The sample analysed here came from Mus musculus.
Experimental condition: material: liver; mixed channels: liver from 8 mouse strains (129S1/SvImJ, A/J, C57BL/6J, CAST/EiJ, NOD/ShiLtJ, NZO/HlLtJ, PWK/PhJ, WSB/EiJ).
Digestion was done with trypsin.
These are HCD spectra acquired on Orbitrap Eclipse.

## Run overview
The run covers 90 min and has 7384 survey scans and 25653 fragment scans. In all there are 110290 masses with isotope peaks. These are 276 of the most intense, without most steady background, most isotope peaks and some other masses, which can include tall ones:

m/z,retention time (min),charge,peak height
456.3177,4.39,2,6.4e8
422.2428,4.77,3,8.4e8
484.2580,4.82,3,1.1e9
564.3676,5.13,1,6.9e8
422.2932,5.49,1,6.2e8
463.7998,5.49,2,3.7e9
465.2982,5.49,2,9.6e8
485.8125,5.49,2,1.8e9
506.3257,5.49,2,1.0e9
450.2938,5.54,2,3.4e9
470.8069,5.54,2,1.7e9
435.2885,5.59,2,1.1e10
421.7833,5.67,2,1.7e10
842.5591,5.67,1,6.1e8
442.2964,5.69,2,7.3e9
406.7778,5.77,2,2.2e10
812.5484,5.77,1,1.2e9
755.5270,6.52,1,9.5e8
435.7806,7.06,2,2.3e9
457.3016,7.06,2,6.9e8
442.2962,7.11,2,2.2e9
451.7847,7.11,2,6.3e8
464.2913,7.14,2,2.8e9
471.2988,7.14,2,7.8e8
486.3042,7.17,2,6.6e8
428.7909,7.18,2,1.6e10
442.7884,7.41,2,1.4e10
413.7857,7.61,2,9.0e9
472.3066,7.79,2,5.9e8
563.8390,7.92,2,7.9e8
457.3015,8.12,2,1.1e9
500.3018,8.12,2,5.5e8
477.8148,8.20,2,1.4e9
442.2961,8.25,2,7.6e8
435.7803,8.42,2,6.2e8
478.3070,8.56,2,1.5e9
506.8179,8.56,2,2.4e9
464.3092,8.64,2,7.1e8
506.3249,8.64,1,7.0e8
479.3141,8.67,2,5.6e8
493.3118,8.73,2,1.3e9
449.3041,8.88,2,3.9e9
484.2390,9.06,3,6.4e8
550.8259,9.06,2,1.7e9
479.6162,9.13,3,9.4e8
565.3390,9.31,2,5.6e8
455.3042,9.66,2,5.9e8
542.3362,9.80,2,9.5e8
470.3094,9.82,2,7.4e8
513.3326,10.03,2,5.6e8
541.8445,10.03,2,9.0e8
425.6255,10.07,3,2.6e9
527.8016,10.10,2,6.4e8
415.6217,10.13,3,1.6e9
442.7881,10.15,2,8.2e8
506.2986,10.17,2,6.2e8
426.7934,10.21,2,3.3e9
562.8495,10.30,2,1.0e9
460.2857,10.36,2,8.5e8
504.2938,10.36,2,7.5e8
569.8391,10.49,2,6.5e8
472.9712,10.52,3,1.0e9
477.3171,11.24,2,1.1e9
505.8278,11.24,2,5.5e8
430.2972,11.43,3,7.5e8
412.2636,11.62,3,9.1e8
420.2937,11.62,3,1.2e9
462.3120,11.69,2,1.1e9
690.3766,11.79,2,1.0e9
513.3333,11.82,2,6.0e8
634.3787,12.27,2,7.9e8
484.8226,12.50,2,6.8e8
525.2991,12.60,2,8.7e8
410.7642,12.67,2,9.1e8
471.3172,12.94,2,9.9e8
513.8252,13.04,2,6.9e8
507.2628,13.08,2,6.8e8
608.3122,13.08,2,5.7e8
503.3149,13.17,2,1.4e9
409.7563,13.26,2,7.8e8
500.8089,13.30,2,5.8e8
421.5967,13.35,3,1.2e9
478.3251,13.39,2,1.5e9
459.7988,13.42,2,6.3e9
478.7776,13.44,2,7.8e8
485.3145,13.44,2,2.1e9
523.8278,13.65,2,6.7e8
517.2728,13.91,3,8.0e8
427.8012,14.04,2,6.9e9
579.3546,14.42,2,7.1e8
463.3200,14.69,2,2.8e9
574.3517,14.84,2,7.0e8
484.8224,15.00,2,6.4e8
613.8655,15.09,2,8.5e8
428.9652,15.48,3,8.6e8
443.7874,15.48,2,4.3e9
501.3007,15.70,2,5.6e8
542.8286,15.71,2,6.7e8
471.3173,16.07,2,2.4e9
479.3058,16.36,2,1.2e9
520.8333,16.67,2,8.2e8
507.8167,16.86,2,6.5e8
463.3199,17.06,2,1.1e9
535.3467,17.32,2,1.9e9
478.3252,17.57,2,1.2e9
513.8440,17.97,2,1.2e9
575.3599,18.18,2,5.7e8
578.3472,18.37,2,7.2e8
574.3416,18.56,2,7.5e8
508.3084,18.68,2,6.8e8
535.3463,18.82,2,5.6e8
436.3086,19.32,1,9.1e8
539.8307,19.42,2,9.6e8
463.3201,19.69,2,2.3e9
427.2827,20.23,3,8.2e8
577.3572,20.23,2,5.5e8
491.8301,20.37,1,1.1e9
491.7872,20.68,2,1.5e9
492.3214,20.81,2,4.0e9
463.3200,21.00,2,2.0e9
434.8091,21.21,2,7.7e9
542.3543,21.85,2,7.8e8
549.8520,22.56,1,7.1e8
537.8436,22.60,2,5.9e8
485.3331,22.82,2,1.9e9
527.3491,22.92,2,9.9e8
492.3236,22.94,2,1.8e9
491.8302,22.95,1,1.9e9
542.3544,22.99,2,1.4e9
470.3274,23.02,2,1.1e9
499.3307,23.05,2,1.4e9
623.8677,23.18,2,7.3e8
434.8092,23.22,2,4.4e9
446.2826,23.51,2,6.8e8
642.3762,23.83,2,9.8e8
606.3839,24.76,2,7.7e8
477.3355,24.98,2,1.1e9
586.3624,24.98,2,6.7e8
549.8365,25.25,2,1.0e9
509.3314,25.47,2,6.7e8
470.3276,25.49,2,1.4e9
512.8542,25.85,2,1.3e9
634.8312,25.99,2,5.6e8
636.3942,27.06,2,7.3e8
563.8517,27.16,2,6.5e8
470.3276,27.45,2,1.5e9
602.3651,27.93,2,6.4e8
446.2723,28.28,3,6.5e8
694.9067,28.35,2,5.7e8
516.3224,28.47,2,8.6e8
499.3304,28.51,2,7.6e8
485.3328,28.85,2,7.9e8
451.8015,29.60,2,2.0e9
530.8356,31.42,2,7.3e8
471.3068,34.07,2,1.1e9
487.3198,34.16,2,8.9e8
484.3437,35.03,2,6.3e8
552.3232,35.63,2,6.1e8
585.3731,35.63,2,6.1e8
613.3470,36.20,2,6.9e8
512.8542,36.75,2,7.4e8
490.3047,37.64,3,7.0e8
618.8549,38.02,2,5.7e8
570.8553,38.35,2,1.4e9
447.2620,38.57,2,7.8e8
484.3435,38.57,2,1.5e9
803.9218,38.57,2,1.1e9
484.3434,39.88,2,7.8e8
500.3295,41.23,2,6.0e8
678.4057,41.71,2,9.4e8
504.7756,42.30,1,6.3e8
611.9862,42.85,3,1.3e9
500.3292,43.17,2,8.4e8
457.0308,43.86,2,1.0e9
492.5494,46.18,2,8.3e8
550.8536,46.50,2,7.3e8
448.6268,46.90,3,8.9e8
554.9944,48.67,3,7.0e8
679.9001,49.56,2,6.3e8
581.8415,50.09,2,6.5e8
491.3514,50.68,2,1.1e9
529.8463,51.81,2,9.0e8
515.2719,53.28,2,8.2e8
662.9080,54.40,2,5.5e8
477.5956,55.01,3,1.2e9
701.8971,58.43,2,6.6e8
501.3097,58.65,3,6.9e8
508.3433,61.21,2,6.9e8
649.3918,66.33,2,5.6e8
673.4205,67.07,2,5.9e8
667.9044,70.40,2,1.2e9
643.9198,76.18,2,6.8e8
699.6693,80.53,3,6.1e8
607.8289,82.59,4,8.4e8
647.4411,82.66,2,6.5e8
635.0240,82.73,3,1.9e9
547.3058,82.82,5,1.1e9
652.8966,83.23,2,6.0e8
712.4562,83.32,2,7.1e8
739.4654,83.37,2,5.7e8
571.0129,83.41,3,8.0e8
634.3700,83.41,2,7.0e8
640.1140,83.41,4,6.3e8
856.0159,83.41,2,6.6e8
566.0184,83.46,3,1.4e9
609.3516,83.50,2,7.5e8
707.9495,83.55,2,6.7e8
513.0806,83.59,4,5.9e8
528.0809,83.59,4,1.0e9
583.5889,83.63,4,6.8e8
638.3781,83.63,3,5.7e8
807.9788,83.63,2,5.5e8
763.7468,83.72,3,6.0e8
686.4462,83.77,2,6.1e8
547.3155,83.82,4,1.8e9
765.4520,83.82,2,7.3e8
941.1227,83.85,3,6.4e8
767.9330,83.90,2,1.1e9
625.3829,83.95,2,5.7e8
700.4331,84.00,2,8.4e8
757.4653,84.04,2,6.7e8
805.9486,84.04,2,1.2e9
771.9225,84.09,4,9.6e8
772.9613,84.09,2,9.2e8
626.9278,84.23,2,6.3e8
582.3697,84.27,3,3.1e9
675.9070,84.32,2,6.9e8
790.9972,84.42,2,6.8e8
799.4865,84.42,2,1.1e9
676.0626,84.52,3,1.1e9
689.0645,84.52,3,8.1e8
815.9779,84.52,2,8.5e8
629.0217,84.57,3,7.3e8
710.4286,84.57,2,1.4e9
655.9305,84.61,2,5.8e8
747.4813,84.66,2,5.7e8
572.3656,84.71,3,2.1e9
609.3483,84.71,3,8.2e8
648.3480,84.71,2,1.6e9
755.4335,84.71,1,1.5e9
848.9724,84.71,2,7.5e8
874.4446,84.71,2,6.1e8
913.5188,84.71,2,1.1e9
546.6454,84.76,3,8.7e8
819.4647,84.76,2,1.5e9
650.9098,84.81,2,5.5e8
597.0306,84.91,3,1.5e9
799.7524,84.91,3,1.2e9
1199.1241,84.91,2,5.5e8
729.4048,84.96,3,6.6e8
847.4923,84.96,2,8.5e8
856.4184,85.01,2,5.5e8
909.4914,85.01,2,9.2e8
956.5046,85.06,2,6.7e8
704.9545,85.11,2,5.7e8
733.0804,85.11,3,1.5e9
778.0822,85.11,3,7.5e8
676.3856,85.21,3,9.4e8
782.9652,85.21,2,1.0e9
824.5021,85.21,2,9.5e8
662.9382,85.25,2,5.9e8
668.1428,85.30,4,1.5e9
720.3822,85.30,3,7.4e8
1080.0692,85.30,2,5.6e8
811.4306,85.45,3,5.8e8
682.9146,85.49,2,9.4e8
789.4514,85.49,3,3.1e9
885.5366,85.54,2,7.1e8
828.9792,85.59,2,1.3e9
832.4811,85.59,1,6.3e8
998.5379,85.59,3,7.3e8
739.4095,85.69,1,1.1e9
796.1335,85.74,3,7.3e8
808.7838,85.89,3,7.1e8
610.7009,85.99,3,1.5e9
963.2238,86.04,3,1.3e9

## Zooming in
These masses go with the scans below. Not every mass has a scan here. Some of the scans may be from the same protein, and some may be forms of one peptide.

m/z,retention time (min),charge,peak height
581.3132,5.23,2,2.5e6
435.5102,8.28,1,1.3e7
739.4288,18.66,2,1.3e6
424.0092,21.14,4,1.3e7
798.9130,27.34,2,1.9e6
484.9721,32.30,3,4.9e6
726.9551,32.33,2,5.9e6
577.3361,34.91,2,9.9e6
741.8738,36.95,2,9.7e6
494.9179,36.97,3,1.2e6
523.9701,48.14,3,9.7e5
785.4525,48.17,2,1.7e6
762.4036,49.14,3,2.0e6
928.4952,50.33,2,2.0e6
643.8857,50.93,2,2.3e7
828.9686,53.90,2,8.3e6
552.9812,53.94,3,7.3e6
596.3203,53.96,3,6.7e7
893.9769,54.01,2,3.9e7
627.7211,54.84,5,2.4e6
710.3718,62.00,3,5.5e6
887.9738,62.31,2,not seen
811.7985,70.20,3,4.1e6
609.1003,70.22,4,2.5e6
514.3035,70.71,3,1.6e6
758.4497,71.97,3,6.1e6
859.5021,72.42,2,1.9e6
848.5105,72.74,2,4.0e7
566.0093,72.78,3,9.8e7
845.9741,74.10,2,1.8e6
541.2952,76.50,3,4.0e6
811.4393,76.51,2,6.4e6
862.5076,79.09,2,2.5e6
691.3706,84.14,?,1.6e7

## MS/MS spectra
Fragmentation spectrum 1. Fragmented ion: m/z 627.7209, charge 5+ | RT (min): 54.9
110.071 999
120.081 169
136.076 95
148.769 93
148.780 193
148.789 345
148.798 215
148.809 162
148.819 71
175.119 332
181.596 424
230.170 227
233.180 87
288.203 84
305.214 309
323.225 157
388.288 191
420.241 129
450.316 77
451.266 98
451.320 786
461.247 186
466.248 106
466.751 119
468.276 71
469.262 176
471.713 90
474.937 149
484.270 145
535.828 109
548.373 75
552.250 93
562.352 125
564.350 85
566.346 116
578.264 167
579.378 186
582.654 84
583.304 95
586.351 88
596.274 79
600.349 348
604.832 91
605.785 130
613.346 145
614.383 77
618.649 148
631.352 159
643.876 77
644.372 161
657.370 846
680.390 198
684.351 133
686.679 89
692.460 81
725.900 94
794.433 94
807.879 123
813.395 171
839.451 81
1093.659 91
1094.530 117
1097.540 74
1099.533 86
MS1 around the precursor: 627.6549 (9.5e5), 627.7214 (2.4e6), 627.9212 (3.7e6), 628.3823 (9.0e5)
Matched peaks: {"451.320": "y_1", "566.346": "y_2", "680.390": "y_3", "794.433": "y_4", "466.248": "y_5^2", "535.828": "b_4^2", "600.349": "b_5^2", "657.370": "b_6^2", "725.900": "b_7^2", "484.270": "b_7^3", "110.071": "imm H", "120.081": "imm F", "305.214": "cleaved tag", "466.751": "y_5^2 iso1"}
Leading candidate: (+304.21)-K(+304.21)FGEENHAFESDGFHNNDK(+304.21), almost certain, 99%

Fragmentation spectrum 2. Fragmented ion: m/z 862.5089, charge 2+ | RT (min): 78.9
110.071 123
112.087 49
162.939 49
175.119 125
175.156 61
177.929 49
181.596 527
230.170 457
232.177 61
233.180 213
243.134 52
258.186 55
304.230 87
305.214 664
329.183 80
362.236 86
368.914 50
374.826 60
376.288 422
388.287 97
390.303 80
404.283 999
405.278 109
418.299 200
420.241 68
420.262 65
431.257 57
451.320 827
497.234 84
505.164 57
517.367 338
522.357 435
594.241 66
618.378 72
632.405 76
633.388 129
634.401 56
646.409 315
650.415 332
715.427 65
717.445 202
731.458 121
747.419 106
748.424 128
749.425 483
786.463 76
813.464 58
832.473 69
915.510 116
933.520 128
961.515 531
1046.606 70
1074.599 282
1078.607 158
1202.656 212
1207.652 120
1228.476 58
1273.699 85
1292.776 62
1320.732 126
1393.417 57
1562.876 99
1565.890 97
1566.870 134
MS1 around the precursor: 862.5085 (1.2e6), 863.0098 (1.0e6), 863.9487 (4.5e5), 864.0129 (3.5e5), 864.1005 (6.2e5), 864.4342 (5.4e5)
Matched peaks: {"451.320": "y_1", "522.357": "y_2", "650.415": "y_3", "1078.607": "y_7", "1207.652": "y_8", "1320.732": "y_9", "404.283": "b_1", "517.367": "b_2", "646.409": "b_3", "717.445": "b_4", "832.473": "b_5", "961.515": "b_6", "1074.599": "b_7", "1202.656": "b_8", "1273.699": "b_9", "632.405": "y_3-H2O", "633.388": "y_3-NH3", "376.288": "a_1", "933.520": "a_6", "1046.606": "a_7", "243.134": "internal IE", "305.214": "cleaved tag"}
Leading candidate: (+304.21)-VIEAS(+27.99)EIQAK(+304.21), more likely than not, 80%

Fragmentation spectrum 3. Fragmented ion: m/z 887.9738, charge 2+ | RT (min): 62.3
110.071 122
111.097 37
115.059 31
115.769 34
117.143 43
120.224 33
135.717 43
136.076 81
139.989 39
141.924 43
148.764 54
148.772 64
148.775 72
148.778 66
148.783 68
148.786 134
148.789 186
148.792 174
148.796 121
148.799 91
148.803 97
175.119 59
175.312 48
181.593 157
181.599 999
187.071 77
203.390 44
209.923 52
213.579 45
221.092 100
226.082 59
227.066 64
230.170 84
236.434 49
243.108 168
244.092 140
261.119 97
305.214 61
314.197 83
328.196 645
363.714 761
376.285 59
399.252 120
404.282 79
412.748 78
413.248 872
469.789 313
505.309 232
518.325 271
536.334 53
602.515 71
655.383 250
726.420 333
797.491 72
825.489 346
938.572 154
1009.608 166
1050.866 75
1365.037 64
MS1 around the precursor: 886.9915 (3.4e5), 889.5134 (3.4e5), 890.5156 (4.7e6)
Matched peaks: {"261.119": "y_2", "404.282": "b_1", "518.325": "b_2", "655.383": "b_3", "726.420": "b_4", "825.489": "b_5", "938.572": "b_6", "1009.608": "b_7", "505.309": "b_7^2", "243.108": "y_2-H2O", "244.092": "y_2-NH3", "376.285": "a_1", "797.491": "a_5", "110.071": "imm H", "136.076": "imm Y", "305.214": "cleaved tag"}
Leading candidate: (+304.21)-VNHAVLAVGYGEQN, almost certain, 99%

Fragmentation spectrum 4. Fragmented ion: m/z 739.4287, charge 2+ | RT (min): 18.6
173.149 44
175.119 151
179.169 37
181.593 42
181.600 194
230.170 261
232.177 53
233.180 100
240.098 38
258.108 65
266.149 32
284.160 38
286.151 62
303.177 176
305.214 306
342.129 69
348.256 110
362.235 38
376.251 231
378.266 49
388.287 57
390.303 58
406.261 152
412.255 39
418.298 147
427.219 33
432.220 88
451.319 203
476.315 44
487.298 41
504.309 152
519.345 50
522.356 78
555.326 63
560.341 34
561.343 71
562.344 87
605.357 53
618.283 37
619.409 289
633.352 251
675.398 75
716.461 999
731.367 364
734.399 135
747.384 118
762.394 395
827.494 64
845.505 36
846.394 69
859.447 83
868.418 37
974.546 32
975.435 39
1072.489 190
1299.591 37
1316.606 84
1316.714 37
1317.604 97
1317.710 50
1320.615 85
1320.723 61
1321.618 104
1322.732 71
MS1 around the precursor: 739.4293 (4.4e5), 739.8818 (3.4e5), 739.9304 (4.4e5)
Matched peaks: {"451.319": "y_1", "522.356": "y_2", "619.409": "y_3", "716.461": "y_4", "845.505": "y_5", "974.546": "y_6", "376.251": "b_1", "504.309": "b_2", "633.352": "b_3", "762.394": "b_4", "859.447": "b_5", "827.494": "y_5-H2O", "348.256": "a_1", "476.315": "a_2", "605.357": "a_3", "734.399": "a_4", "240.098": "internal QE-H2O", "258.108": "internal QE", "266.149": "internal PPA", "305.214": "cleaved tag"}
Leading candidate: (+304.21)-AQEEPPAK(+304.21), almost certain, 99%

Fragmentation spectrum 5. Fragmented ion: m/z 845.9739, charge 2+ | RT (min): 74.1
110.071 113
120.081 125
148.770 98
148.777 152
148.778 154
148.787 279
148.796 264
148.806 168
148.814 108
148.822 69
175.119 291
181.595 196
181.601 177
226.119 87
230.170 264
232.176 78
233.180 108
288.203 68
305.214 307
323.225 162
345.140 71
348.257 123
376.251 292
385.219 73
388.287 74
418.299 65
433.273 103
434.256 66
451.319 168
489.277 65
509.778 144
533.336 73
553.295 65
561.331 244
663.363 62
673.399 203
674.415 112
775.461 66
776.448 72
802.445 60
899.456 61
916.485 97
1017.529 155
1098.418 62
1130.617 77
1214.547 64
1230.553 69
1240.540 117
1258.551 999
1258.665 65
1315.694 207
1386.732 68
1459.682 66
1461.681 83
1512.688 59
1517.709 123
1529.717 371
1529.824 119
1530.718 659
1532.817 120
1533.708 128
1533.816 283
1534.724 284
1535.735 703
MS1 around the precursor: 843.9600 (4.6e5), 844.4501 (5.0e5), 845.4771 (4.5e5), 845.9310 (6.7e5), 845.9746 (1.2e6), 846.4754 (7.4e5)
Matched peaks: {"175.119": "y_1", "288.203": "y_2", "489.277": "y_4", "673.399": "y_6", "802.445": "y_7", "916.485": "y_8", "1017.529": "y_9", "1130.617": "y_10", "1258.665": "y_11", "1315.694": "y_12", "376.251": "b_1", "433.273": "b_2", "561.331": "b_3", "674.415": "b_4", "775.461": "b_5", "385.219": "y_3-NH3", "899.456": "y_8-NH3", "348.257": "a_1", "533.336": "a_3", "345.140": "internal TNE", "305.214": "cleaved tag"}
Leading candidate: (+304.21)-AGQITNEALSNIR, almost certain, 99%

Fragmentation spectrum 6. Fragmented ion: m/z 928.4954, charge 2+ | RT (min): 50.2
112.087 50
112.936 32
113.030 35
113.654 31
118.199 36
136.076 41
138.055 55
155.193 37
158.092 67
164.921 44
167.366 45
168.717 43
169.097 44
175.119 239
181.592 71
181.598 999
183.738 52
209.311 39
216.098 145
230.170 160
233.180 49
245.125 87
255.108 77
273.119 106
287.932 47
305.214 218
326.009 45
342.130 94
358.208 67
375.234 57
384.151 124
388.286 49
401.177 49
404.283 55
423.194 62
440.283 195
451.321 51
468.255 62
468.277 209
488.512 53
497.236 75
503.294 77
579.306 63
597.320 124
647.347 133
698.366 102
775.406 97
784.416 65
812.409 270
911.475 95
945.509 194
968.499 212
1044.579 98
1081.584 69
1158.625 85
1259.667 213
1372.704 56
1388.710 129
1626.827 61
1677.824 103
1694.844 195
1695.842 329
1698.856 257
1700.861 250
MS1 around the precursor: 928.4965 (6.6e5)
Matched peaks: {"175.119": "y_1", "375.234": "y_3", "503.294": "y_4", "647.347": "y_6", "775.406": "y_7", "945.509": "y_9", "1044.579": "y_10", "1158.625": "y_11", "1259.667": "y_12", "1388.710": "y_13", "468.277": "b_1", "597.320": "b_2", "698.366": "b_3", "812.409": "b_4", "911.475": "b_5", "968.499": "b_6", "1081.584": "b_7", "158.092": "y_1-NH3", "245.125": "y_2-NH3", "358.208": "y_3-NH3", "579.306": "b_2-H2O", "440.283": "a_1", "784.416": "a_4", "255.108": "internal QGS-H2O", "273.119": "internal QGS", "401.177": "internal QGSQ", "112.087": "imm R-NH3", "136.076": "imm Y", "305.214": "cleaved tag"}
Leading candidate: (+304.21)-YETNVGIQGSQLSR, almost certain, 99%

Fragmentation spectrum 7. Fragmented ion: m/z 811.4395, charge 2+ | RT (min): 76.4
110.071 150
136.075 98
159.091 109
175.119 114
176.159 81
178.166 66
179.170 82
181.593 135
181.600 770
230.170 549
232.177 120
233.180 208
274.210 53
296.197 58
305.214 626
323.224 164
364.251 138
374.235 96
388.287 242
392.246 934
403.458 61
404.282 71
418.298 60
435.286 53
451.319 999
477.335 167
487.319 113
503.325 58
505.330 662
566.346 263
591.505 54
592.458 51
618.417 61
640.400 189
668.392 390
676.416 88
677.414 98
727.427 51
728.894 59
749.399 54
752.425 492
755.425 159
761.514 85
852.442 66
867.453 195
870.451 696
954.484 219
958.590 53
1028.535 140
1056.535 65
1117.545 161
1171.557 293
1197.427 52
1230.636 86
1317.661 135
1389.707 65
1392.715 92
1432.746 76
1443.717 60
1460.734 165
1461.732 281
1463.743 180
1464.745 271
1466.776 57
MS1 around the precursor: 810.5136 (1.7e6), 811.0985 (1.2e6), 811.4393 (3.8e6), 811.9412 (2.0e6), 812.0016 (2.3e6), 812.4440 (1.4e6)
Matched peaks: {"451.319": "y_1", "566.346": "y_2", "752.425": "y_3", "867.453": "y_4", "954.484": "y_5", "1117.545": "y_6", "1230.636": "y_7", "392.246": "b_1", "505.330": "b_2", "668.392": "b_3", "755.425": "b_4", "870.451": "b_5", "1056.535": "b_6", "1171.557": "b_7", "487.319": "b_2-H2O", "852.442": "b_5-H2O", "364.251": "a_1", "477.335": "a_2", "640.400": "a_3", "727.427": "a_4", "1028.535": "a_6", "136.075": "imm Y", "159.091": "imm W", "305.214": "cleaved tag"}
Leading candidate: (+304.21)-SLYSDWDK(+304.21), almost certain, 99%

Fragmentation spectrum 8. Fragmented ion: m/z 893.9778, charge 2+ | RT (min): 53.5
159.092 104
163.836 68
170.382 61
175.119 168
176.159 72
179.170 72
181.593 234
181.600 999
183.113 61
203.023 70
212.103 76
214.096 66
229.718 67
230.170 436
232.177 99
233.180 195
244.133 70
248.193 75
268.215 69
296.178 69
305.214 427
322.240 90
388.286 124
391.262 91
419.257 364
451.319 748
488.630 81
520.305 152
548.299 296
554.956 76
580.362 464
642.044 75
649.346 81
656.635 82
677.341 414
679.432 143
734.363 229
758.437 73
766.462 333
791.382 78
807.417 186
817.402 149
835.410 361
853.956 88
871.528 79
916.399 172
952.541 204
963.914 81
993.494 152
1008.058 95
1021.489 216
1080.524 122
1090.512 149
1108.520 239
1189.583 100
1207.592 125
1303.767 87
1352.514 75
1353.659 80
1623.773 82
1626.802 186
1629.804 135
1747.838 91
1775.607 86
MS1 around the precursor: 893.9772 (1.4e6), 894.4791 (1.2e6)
Matched peaks: {"451.319": "y_1", "580.362": "y_2", "679.432": "y_3", "766.462": "y_4", "952.541": "y_5", "419.257": "b_1", "548.299": "b_2", "677.341": "b_3", "734.363": "b_4", "835.410": "b_5", "1021.489": "b_6", "1108.520": "b_7", "1207.592": "b_8", "817.402": "b_5-H2O", "1090.512": "b_7-H2O", "1189.583": "b_8-H2O", "391.262": "a_1", "520.305": "a_2", "649.346": "a_3", "807.417": "a_5", "993.494": "a_6", "1080.524": "a_7", "159.092": "imm W", "305.214": "cleaved tag"}
Leading candidate: (+304.21)-NEEGTWSVEK(+304.21), almost certain, 99%

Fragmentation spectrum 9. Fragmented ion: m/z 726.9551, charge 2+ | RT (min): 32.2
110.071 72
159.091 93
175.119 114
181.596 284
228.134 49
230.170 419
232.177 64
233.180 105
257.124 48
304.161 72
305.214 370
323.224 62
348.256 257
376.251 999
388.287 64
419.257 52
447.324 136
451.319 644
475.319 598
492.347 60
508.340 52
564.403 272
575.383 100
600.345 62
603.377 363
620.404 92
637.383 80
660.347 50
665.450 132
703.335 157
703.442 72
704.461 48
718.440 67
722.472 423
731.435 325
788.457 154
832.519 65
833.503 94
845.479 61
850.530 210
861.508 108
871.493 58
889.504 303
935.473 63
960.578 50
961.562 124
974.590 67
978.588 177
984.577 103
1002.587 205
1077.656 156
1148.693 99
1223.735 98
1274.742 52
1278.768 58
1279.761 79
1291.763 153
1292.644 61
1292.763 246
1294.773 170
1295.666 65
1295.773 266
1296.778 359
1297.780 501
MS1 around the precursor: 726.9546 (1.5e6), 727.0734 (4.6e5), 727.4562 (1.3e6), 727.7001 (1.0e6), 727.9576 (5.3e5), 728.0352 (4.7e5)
Matched peaks: {"451.319": "y_1", "564.403": "y_2", "665.450": "y_3", "722.472": "y_4", "850.530": "y_5", "978.588": "y_6", "1077.656": "y_7", "376.251": "b_1", "475.319": "b_2", "603.377": "b_3", "731.435": "b_4", "788.457": "b_5", "889.504": "b_6", "1002.587": "b_7", "704.461": "y_4-H2O", "832.519": "y_5-H2O", "833.503": "y_5-NH3", "960.578": "y_6-H2O", "961.562": "y_6-NH3", "871.493": "b_6-H2O", "984.577": "b_7-H2O", "348.256": "a_1", "447.324": "a_2", "575.383": "a_3", "703.442": "a_4", "861.508": "a_6", "974.590": "a_7", "718.440": "parent-NH3^2", "228.134": "internal VQ", "257.124": "internal QQ", "305.214": "cleaved tag"}
Leading candidate: (+304.21)-AVQQGTIK(+304.21), almost certain, 99%

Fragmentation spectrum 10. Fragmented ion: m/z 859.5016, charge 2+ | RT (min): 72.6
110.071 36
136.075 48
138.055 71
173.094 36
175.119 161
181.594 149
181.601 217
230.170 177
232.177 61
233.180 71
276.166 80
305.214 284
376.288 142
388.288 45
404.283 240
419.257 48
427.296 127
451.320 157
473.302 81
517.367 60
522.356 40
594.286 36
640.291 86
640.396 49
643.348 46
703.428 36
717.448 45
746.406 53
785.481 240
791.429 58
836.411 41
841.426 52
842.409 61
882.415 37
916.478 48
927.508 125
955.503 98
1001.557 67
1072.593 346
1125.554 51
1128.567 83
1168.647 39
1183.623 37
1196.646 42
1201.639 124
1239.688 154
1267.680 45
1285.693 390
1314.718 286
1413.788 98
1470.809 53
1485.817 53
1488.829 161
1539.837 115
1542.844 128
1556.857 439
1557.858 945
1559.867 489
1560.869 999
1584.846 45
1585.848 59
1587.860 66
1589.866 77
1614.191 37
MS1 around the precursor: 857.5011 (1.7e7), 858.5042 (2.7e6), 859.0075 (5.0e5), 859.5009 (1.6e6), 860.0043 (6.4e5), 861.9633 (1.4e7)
Matched peaks: {"451.320": "y_1", "522.356": "y_2", "1001.557": "y_6", "1072.593": "y_7", "1201.639": "y_8", "1314.718": "y_9", "404.283": "b_1", "517.367": "b_2", "717.448": "b_4", "955.503": "b_6", "1196.646": "b_8", "1267.680": "b_9", "1183.623": "y_8-H2O", "376.288": "a_1", "927.508": "a_6", "1168.647": "a_8", "1239.688": "a_9", "305.214": "cleaved tag"}
Leading candidate: (+304.21)-VIEASEIQAK(+304.21) with a sodium ion in place of a proton (+21.982 Da) (unlocalised), highly likely, 90%

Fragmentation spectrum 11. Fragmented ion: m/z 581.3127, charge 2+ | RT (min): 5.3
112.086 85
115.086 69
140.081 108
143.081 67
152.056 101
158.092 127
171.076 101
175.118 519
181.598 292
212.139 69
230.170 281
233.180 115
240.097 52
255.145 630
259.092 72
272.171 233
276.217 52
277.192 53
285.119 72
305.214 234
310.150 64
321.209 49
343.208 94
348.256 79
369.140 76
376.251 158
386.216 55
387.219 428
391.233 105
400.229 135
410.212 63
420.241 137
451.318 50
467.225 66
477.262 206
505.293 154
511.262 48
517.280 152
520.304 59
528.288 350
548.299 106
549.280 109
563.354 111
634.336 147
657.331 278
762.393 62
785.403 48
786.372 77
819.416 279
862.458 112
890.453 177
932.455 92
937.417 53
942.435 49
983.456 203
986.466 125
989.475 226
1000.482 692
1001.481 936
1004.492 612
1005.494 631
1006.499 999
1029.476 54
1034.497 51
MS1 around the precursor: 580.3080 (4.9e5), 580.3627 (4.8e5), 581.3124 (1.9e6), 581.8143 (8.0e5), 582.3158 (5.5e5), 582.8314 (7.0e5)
Matched peaks: {"175.118": "y_1", "272.171": "y_2", "343.208": "y_3", "400.229": "y_4", "528.288": "y_5", "657.331": "y_6", "786.372": "y_7", "376.251": "b_1", "505.293": "b_2", "634.336": "b_3", "762.393": "b_4", "819.416": "b_5", "890.453": "b_6", "158.092": "y_1-NH3", "255.145": "y_2-NH3", "511.262": "y_5-NH3", "348.256": "a_1", "862.458": "a_6", "112.086": "imm R-NH3", "305.214": "cleaved tag"}
Leading candidate: (+304.21)-AEEQGAPR, almost certain, 99%

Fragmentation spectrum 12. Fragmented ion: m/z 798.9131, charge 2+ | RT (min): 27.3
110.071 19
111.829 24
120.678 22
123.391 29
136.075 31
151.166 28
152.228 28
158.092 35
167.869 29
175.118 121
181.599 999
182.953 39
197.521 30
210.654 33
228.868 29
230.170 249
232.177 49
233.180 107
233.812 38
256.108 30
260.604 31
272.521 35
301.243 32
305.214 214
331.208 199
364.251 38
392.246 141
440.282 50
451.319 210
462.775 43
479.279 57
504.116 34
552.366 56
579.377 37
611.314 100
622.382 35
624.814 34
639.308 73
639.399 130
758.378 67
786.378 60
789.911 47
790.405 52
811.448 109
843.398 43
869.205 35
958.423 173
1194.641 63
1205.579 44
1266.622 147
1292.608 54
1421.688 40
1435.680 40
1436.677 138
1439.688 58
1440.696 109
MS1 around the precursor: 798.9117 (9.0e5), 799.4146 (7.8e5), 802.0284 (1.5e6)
Matched peaks: {"451.319": "y_1", "552.366": "y_2", "639.399": "y_3", "811.448": "y_5", "1205.579": "y_8", "392.246": "b_1", "479.279": "b_2", "639.308": "b_3", "786.378": "b_4", "843.398": "b_5", "958.423": "b_6", "364.251": "a_1", "611.314": "a_3", "758.378": "a_4", "789.911": "parent-H2O^2", "790.405": "parent-NH3^2", "305.214": "cleaved tag"}
Leading candidate: (+304.21)-SSC(+57.02)FGDSTK(+304.21), almost certain, 99%

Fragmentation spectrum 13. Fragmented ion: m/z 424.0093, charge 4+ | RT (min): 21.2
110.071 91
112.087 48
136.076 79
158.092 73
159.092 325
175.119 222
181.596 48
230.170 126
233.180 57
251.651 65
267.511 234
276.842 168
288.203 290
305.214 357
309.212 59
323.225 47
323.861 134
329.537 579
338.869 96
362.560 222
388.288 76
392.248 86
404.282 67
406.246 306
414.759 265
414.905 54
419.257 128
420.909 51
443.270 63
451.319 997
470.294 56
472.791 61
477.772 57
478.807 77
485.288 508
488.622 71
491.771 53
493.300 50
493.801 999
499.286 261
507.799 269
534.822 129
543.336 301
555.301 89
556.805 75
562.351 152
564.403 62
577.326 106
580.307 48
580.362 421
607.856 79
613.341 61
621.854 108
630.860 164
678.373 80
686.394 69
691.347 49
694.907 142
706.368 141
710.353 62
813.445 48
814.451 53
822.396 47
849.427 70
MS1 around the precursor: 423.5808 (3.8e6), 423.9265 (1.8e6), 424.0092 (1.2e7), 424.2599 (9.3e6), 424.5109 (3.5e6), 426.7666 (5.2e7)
Matched peaks: {"451.319": "y_1", "580.362": "y_2", "309.212": "b_2^2", "414.759": "b_5^2", "276.842": "b_5^3", "507.799": "b_6^2", "338.869": "b_6^3", "621.854": "b_8^2", "414.905": "b_8^3", "562.351": "y_2-H2O", "607.856": "y_8-H2O^2", "406.246": "b_5-NH3^2", "499.286": "b_6-NH3^2", "613.341": "b_8-NH3^2", "112.087": "imm R-NH3", "159.092": "imm W", "305.214": "cleaved tag"}
Leading candidate: (+304.21)-RRPGGWVEK(+304.21), more likely than not, 70%

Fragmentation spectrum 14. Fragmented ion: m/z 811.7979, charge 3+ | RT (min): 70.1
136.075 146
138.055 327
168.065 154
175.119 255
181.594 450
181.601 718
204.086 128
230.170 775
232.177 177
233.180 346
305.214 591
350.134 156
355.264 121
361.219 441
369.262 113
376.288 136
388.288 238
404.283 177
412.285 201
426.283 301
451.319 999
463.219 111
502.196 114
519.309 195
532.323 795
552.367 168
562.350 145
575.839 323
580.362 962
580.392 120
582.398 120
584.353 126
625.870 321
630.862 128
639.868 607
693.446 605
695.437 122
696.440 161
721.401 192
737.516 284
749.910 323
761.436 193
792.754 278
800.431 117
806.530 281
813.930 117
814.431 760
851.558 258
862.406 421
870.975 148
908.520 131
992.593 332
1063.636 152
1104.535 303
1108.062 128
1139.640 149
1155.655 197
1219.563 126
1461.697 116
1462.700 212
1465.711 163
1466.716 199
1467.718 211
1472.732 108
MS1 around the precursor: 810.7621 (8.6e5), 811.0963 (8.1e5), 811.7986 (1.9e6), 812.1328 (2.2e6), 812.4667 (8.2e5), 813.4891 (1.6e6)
Matched peaks: {"451.319": "y_1", "580.362": "y_2", "693.446": "y_3", "806.530": "y_4", "992.593": "y_6", "1155.655": "y_7", "737.516": "b_1", "369.262": "b_1^2", "851.558": "b_2", "426.283": "b_2^2", "1063.636": "b_4", "532.323": "b_4^2", "575.839": "b_5^2", "639.868": "b_6^2", "721.401": "b_7^2", "749.910": "b_8^2", "814.431": "b_9^2", "870.975": "b_10^2", "562.350": "y_2-H2O", "630.862": "b_6-H2O^2", "350.134": "internal YGE", "463.219": "internal YGEL", "136.075": "imm Y", "305.214": "cleaved tag"}
Leading candidate: (+304.21)-K(+304.21)NPDSQYGELIEK(+304.21), almost certain, 99%

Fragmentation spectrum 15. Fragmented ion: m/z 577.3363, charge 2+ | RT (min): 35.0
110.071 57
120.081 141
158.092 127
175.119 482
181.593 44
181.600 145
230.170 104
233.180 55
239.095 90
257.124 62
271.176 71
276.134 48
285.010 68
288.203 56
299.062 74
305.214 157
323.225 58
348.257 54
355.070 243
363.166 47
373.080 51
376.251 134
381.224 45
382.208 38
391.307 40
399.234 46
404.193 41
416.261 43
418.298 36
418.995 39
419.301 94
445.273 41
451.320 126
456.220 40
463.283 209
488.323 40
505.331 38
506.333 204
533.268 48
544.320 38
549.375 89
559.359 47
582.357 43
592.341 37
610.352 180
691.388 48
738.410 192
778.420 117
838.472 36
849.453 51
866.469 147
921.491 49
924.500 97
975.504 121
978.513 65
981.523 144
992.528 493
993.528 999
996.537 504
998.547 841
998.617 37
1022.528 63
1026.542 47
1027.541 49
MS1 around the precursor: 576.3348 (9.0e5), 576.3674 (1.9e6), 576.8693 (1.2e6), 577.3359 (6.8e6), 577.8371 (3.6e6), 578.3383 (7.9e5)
Matched peaks: {"175.119": "y_1", "288.203": "y_2", "416.261": "y_3", "544.320": "y_4", "691.388": "y_5", "778.420": "y_6", "376.251": "b_1", "463.283": "b_2", "610.352": "b_3", "738.410": "b_4", "866.469": "b_5", "158.092": "y_1-NH3", "271.176": "y_2-NH3", "399.234": "y_3-NH3", "445.273": "b_2-H2O", "592.341": "b_3-H2O", "348.257": "a_1", "582.357": "a_3", "838.472": "a_5", "363.166": "internal SFQ", "404.193": "internal FQQ", "120.081": "imm F", "305.214": "cleaved tag"}
Leading candidate: (+304.21)-ASFQQLR, almost certain, 99%

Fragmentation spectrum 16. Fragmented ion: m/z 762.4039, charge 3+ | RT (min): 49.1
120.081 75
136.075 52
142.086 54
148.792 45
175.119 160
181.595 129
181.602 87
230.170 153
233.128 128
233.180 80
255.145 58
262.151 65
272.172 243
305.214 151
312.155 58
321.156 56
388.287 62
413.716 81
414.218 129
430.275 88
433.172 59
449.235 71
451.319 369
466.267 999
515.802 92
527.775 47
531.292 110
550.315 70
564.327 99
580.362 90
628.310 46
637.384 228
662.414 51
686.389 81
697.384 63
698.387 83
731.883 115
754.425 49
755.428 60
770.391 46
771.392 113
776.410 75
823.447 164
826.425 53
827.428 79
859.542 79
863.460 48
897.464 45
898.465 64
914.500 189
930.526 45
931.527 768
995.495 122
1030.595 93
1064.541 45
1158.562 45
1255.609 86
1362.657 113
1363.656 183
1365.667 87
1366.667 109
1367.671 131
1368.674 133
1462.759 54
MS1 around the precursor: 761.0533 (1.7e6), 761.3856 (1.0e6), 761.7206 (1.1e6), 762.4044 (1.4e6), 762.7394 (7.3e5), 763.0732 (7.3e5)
Matched peaks: {"451.319": "y_1", "580.362": "y_2", "637.384": "y_3", "823.447": "y_5", "995.495": "y_7", "1158.562": "y_8", "1255.609": "y_9", "628.310": "y_9^2", "931.527": "b_5", "466.267": "b_5^2", "1030.595": "b_6", "515.802": "b_6^2", "564.327": "b_7^2", "1462.759": "b_10", "731.883": "b_10^2", "686.389": "b_3-NH3", "914.500": "b_5-NH3", "312.155": "internal DVP", "433.172": "internal PYGD", "136.075": "imm Y", "305.214": "cleaved tag"}
Leading candidate: (+304.21)-RNQLDVPYGDGEGEK(+304.21), almost certain, 99%

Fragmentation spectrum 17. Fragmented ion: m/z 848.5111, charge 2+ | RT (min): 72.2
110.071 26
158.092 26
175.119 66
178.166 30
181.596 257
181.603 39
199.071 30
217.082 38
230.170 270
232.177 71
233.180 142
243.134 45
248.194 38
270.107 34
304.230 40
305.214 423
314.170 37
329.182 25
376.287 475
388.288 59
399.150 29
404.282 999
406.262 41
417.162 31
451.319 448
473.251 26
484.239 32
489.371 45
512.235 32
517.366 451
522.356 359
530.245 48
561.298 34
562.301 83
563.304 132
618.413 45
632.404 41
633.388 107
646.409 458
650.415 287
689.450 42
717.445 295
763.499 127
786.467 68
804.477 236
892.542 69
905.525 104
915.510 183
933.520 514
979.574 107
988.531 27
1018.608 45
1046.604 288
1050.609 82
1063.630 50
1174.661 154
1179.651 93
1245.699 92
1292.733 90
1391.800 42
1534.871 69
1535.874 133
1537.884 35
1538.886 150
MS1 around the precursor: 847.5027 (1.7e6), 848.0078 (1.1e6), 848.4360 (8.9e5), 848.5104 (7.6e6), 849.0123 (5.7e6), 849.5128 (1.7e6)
Relative to scan 10, this peptide measures about 21.98 Da lighter. Recurring here: scan 10's b_1, b_2, b_4, y_1 and y_2. Moved by the same mass: that scan's b_6 to 933.520, b_8 to 1174.661, b_9 to 1245.699, y_6 to 979.574, y_7 to 1050.609.
Matched peaks: {"451.319": "y_1", "522.356": "y_2", "650.415": "y_3", "763.499": "y_4", "892.542": "y_5", "979.574": "y_6", "1050.609": "y_7", "1179.651": "y_8", "1292.733": "y_9", "404.282": "b_1", "517.366": "b_2", "646.409": "b_3", "717.445": "b_4", "804.477": "b_5", "933.520": "b_6", "1046.604": "b_7", "1174.661": "b_8", "1245.699": "b_9", "632.404": "y_3-H2O", "633.388": "y_3-NH3", "786.467": "b_5-H2O", "915.510": "b_6-H2O", "376.287": "a_1", "489.371": "a_2", "618.413": "a_3", "689.450": "a_4", "905.525": "a_6", "1018.608": "a_7", "199.071": "internal SE-H2O", "217.082": "internal SE", "243.134": "internal IE", "314.170": "internal IEA", "417.162": "internal EASE", "305.214": "cleaved tag"}
Leading candidate: (+304.21)-VIEASEIQAK(+304.21), almost certain, 99%

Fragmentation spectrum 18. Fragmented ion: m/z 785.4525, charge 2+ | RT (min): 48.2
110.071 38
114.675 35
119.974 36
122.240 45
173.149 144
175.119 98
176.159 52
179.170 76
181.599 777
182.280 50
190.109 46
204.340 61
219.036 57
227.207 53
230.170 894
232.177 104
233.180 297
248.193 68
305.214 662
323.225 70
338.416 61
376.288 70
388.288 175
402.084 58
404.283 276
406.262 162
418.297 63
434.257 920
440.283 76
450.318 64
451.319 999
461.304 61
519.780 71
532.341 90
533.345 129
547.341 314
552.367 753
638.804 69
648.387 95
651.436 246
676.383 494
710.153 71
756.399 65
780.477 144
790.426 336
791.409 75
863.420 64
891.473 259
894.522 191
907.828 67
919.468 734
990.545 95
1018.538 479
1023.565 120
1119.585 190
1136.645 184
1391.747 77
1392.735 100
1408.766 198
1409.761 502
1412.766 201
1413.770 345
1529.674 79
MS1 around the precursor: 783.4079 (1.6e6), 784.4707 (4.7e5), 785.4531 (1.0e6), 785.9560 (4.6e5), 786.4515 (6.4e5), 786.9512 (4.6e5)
Matched peaks: {"451.319": "y_1", "552.367": "y_2", "651.436": "y_3", "780.477": "y_4", "894.522": "y_5", "1023.565": "y_6", "1136.645": "y_7", "434.257": "b_1", "547.341": "b_2", "676.383": "b_3", "790.426": "b_4", "919.468": "b_5", "1018.538": "b_6", "1119.585": "b_7", "406.262": "a_1", "648.387": "a_3", "891.473": "a_5", "990.545": "a_6", "305.214": "cleaved tag"}
Leading candidate: (+304.21)-ELENEVTK(+304.21), almost certain, 99%

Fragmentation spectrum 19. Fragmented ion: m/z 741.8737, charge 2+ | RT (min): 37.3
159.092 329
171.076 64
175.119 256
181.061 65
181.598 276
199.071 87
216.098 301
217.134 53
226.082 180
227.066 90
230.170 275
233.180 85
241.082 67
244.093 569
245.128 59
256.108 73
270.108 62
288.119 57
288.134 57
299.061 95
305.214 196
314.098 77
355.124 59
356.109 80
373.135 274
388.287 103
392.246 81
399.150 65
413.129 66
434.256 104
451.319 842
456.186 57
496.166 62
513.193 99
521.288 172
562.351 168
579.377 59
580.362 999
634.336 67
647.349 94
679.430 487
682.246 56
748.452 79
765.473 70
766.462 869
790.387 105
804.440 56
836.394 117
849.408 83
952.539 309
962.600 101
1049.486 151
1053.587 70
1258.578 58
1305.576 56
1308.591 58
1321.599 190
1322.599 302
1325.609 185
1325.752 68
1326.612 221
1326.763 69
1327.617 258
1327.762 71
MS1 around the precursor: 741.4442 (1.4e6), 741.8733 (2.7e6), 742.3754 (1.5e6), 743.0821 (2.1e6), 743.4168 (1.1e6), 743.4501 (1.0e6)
Against scan 8, this peptide measures about 304.21 Da lighter. The peaks in common include scan 8's y_1, y_2, y_3, y_4 and y_5. Moved by the same mass: that scan's b_2 to 244.093, b_3 to 373.135.
Matched peaks: {"451.319": "y_1", "580.362": "y_2", "679.430": "y_3", "766.462": "y_4", "952.539": "y_5", "1053.587": "y_6", "244.093": "b_2", "373.135": "b_3", "562.351": "y_2-H2O", "748.452": "y_4-H2O", "226.082": "b_2-H2O", "227.066": "b_2-NH3", "355.124": "b_3-H2O", "356.109": "b_3-NH3", "413.129": "b_4-NH3", "513.193": "b_5-H2O", "216.098": "a_2", "270.108": "internal EGT-H2O", "288.119": "internal EGT", "288.134": "internal TW", "159.092": "imm W", "305.214": "cleaved tag"}
Leading candidate: NEEGTWSVEK(+304.21), almost certain, 99%

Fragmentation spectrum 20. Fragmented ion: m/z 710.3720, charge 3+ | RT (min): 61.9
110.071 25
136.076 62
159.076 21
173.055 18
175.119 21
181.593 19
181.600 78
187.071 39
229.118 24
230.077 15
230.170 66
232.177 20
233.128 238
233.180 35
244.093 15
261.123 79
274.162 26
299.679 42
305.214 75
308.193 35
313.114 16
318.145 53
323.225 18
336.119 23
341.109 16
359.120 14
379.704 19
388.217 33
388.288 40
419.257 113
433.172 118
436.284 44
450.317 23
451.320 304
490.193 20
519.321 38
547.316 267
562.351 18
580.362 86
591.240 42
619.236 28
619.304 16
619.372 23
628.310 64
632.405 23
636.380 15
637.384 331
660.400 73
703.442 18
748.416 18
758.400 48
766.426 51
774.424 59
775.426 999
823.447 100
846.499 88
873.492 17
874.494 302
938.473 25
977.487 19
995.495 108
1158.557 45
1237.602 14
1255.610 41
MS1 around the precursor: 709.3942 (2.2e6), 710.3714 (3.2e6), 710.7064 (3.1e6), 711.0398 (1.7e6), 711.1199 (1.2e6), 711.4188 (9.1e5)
Compared with scan 16, this peptide measures about 156.10 Da lighter. Recurring here: that scan's y_1, y_2, y_3, y_5, y_7, y_8, y_9 and y_9^2. Shifted by that mass: that scan's b_5 to 775.426 (b_4 here), b_6 to 874.494 (b_5 here).
Matched peaks: {"451.320": "y_1", "580.362": "y_2", "637.384": "y_3", "766.426": "y_4", "823.447": "y_5", "938.473": "y_6", "995.495": "y_7", "1158.557": "y_8", "1255.610": "y_9", "628.310": "y_9^2", "419.257": "b_1", "547.316": "b_2", "660.400": "b_3", "775.426": "b_4", "874.494": "b_5", "562.351": "y_2-H2O", "619.372": "y_3-H2O", "748.416": "y_4-H2O", "977.487": "y_7-H2O", "1237.602": "y_9-H2O", "619.304": "y_9-H2O^2", "758.400": "b_4-NH3", "519.321": "a_2", "632.405": "a_3", "846.499": "a_5", "159.076": "internal GE-CO", "173.055": "internal GD", "187.071": "internal GE", "229.118": "internal LD", "230.077": "internal GDG", "233.128": "internal PY-CO", "244.093": "internal GEG", "261.123": "internal PY", "318.145": "internal PYG", "336.119": "internal YGD", "359.120": "internal GDGE", "433.172": "internal PYGD", "490.193": "internal PYGDG", "619.236": "internal PYGDGE", "136.076": "imm Y", "305.214": "cleaved tag"}
Leading candidate: (+304.21)-NQLDVPYGDGEGEK(+304.21), almost certain, 99%

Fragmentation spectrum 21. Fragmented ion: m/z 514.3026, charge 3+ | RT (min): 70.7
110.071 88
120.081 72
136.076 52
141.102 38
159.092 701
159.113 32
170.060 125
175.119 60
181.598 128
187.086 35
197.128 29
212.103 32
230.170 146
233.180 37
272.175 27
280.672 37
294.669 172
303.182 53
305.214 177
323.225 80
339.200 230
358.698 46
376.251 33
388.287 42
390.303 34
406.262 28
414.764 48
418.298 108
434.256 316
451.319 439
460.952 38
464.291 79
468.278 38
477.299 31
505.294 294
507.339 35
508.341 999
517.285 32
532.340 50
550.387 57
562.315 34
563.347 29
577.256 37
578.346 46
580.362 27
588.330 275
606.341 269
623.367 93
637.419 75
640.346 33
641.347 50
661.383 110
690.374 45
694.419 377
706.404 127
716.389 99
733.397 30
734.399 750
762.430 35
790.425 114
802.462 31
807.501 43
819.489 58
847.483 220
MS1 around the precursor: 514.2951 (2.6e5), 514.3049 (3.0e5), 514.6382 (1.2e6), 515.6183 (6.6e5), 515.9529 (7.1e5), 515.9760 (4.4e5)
Matched peaks: {"451.319": "y_1", "508.341": "y_2", "694.419": "y_3", "807.501": "y_4", "434.256": "b_1", "505.294": "b_2", "606.341": "b_3", "734.399": "b_4", "847.483": "b_5", "339.200": "y_3-NH3^2", "588.330": "b_3-H2O", "716.389": "b_4-H2O", "406.262": "a_1", "477.299": "a_2", "578.346": "a_3", "706.404": "a_4", "819.489": "a_5", "159.092": "imm W", "305.214": "cleaved tag"}
Leading candidate: (+304.21)-EATQLWGK(+304.21), almost certain, 99%

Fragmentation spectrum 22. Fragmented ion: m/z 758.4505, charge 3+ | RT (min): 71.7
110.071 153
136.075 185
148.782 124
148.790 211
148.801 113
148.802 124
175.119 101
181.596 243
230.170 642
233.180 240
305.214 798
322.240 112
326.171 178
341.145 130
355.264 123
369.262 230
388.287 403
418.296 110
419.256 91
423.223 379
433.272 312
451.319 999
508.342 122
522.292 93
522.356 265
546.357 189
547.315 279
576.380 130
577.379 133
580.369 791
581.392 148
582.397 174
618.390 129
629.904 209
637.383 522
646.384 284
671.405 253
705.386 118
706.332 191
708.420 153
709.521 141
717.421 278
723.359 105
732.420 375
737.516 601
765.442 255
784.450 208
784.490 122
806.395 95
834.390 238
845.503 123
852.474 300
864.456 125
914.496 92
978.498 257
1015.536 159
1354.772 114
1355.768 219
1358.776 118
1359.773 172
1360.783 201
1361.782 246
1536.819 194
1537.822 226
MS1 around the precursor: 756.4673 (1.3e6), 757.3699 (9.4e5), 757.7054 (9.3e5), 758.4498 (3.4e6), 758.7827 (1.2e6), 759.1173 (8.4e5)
Matched peaks: {"451.319": "y_1", "637.383": "y_3", "708.420": "y_4", "765.442": "y_5", "852.474": "y_6", "1015.536": "y_7", "1536.819": "y_12", "737.516": "b_1", "369.262": "b_1^2", "629.904": "b_6^2", "709.521": "a_1", "326.171": "internal PID", "423.223": "internal PPID", "522.292": "internal PPIDV", "136.075": "imm Y", "305.214": "cleaved tag", "1537.822": "y_12 iso1"}
Leading candidate: (+304.21)-K(+304.21)PPIDVYSGAGEK(+304.21), highly likely, 95%

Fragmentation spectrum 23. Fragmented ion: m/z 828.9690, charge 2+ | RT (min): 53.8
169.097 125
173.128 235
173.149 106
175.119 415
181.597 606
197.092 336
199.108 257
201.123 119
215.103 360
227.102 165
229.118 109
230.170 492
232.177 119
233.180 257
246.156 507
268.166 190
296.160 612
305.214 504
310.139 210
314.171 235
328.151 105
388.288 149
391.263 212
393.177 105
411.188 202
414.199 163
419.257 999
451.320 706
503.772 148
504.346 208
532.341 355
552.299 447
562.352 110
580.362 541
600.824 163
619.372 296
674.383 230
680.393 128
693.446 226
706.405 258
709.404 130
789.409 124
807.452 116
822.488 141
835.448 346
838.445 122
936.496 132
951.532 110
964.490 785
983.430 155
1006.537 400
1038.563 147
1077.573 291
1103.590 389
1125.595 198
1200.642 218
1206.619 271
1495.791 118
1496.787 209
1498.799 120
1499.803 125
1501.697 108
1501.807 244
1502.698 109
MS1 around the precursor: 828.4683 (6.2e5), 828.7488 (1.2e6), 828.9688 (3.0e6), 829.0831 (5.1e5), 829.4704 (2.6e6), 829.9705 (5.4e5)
Matched peaks: {"451.320": "y_1", "580.362": "y_2", "693.446": "y_3", "822.488": "y_4", "951.532": "y_5", "1038.563": "y_6", "1125.595": "y_7", "419.257": "b_1", "532.341": "b_2", "619.372": "b_3", "706.405": "b_4", "835.448": "b_5", "964.490": "b_6", "1077.573": "b_7", "1206.619": "b_8", "562.352": "y_2-H2O", "391.263": "a_1", "504.346": "a_2", "807.452": "a_5", "936.496": "a_6", "305.214": "cleaved tag"}
Leading candidate: (+304.21)-NLSSEELEK(+304.21), almost certain, 99%

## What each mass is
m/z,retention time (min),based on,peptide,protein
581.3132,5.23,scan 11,(+304.21)-AEEQGAPR,Acin1
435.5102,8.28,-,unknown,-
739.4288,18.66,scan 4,(+304.21)-AQEEPPAK(+304.21),Acin1
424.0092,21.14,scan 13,(+304.21)-RRPGGWVEK(+304.21) (uncertain),"Atp1a1, if the peptide is right"
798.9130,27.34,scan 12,(+304.21)-SSC(+57.02)FGDSTK(+304.21),Selenbp2 (or a close relative)
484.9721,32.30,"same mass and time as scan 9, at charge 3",(+304.21)-AVQQGTIK(+304.21),Scpep1
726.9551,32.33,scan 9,(+304.21)-AVQQGTIK(+304.21),Scpep1
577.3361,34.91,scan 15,(+304.21)-ASFQQLR,Afmid
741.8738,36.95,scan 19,NEEGTWSVEK(+304.21),Selenbp2
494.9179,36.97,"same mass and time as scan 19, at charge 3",NEEGTWSVEK(+304.21),Selenbp2
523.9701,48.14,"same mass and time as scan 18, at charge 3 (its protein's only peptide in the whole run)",(+304.21)-ELENEVTK(+304.21),Bst2 (rests on one peptide)
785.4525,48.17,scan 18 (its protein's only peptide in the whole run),(+304.21)-ELENEVTK(+304.21),Bst2 (rests on one peptide)
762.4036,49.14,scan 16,(+304.21)-RNQLDVPYGDGEGEK(+304.21),Afmid
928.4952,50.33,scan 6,(+304.21)-YETNVGIQGSQLSR,Abcb11
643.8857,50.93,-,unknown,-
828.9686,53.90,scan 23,(+304.21)-NLSSEELEK(+304.21),Afmid
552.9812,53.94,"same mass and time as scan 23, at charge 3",(+304.21)-NLSSEELEK(+304.21),Afmid
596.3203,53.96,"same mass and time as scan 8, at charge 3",(+304.21)-NEEGTWSVEK(+304.21),Selenbp2
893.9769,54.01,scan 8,(+304.21)-NEEGTWSVEK(+304.21),Selenbp2
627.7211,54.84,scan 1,(+304.21)-K(+304.21)FGEENHAFESDGFHNNDK(+304.21),Abcb11
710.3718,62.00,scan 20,(+304.21)-NQLDVPYGDGEGEK(+304.21),Afmid
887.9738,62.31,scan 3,(+304.21)-VNHAVLAVGYGEQN,Ctsh
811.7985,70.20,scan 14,(+304.21)-K(+304.21)NPDSQYGELIEK(+304.21),Cmpk1
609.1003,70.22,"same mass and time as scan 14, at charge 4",(+304.21)-K(+304.21)NPDSQYGELIEK(+304.21),Cmpk1
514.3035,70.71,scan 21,(+304.21)-EATQLWGK(+304.21),Scpep1
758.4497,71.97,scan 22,(+304.21)-K(+304.21)PPIDVYSGAGEK(+304.21),Abcb11
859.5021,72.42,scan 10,"(+304.21)-VIEASEIQAK(+304.21) and a sodium ion in place of a proton (+21.982 Da), position not fixed by the fragments",Selenbp2 (or a close relative)
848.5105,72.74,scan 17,(+304.21)-VIEASEIQAK(+304.21),Selenbp2 (or a close relative)
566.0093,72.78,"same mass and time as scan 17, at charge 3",(+304.21)-VIEASEIQAK(+304.21),Selenbp2 (or a close relative)
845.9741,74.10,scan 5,(+304.21)-AGQITNEALSNIR,Abcb11
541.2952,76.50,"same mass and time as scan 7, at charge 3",(+304.21)-SLYSDWDK(+304.21),Selenbp2
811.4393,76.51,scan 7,(+304.21)-SLYSDWDK(+304.21),Selenbp2
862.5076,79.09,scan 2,(+304.21)-VIEAS(+27.99)EIQAK(+304.21) (uncertain),"Selenbp2 (or a close relative), if the peptide is right"
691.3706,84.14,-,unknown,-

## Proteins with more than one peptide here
- Scans 1, 5, 6 and 22: 4 peptides of Bile salt export pump (Abcb11, Q9QY30). These scans cover residues 12-30, 936-948, 1058-1070 and 1208-1221 of its 1321 residues.
- Scans 4 and 11: 2 peptides of Apoptotic chromatin condensation inducer in the nucleus (Acin1, Q9JIX8). These scans cover residues 1107-1114 and 1201-1208 of its 1338 residues.
- Scans 7, 8, 10, 12, 17 and 19: 4 peptides of Selenium-binding protein 2 (Selenbp2, Q63836). These scans cover residues 81-89, 121-130, 280-289 and 404-411 of its 472 residues. 2 of the peptides could also come from a close relative. Scan 2 may belong here too.
- Scans 9 and 21: 2 peptides of Retinoid-inducible serine carboxypeptidase (Scpep1, Q920A5). These scans cover residues 183-190 and 248-255 of its 452 residues.
- Scans 15, 16, 20 and 23: 4 peptides of Kynurenine formamidase (Afmid, Q8K4H1). These scans cover residues 15-23, 59-73 and 269-275 of its 305 residues.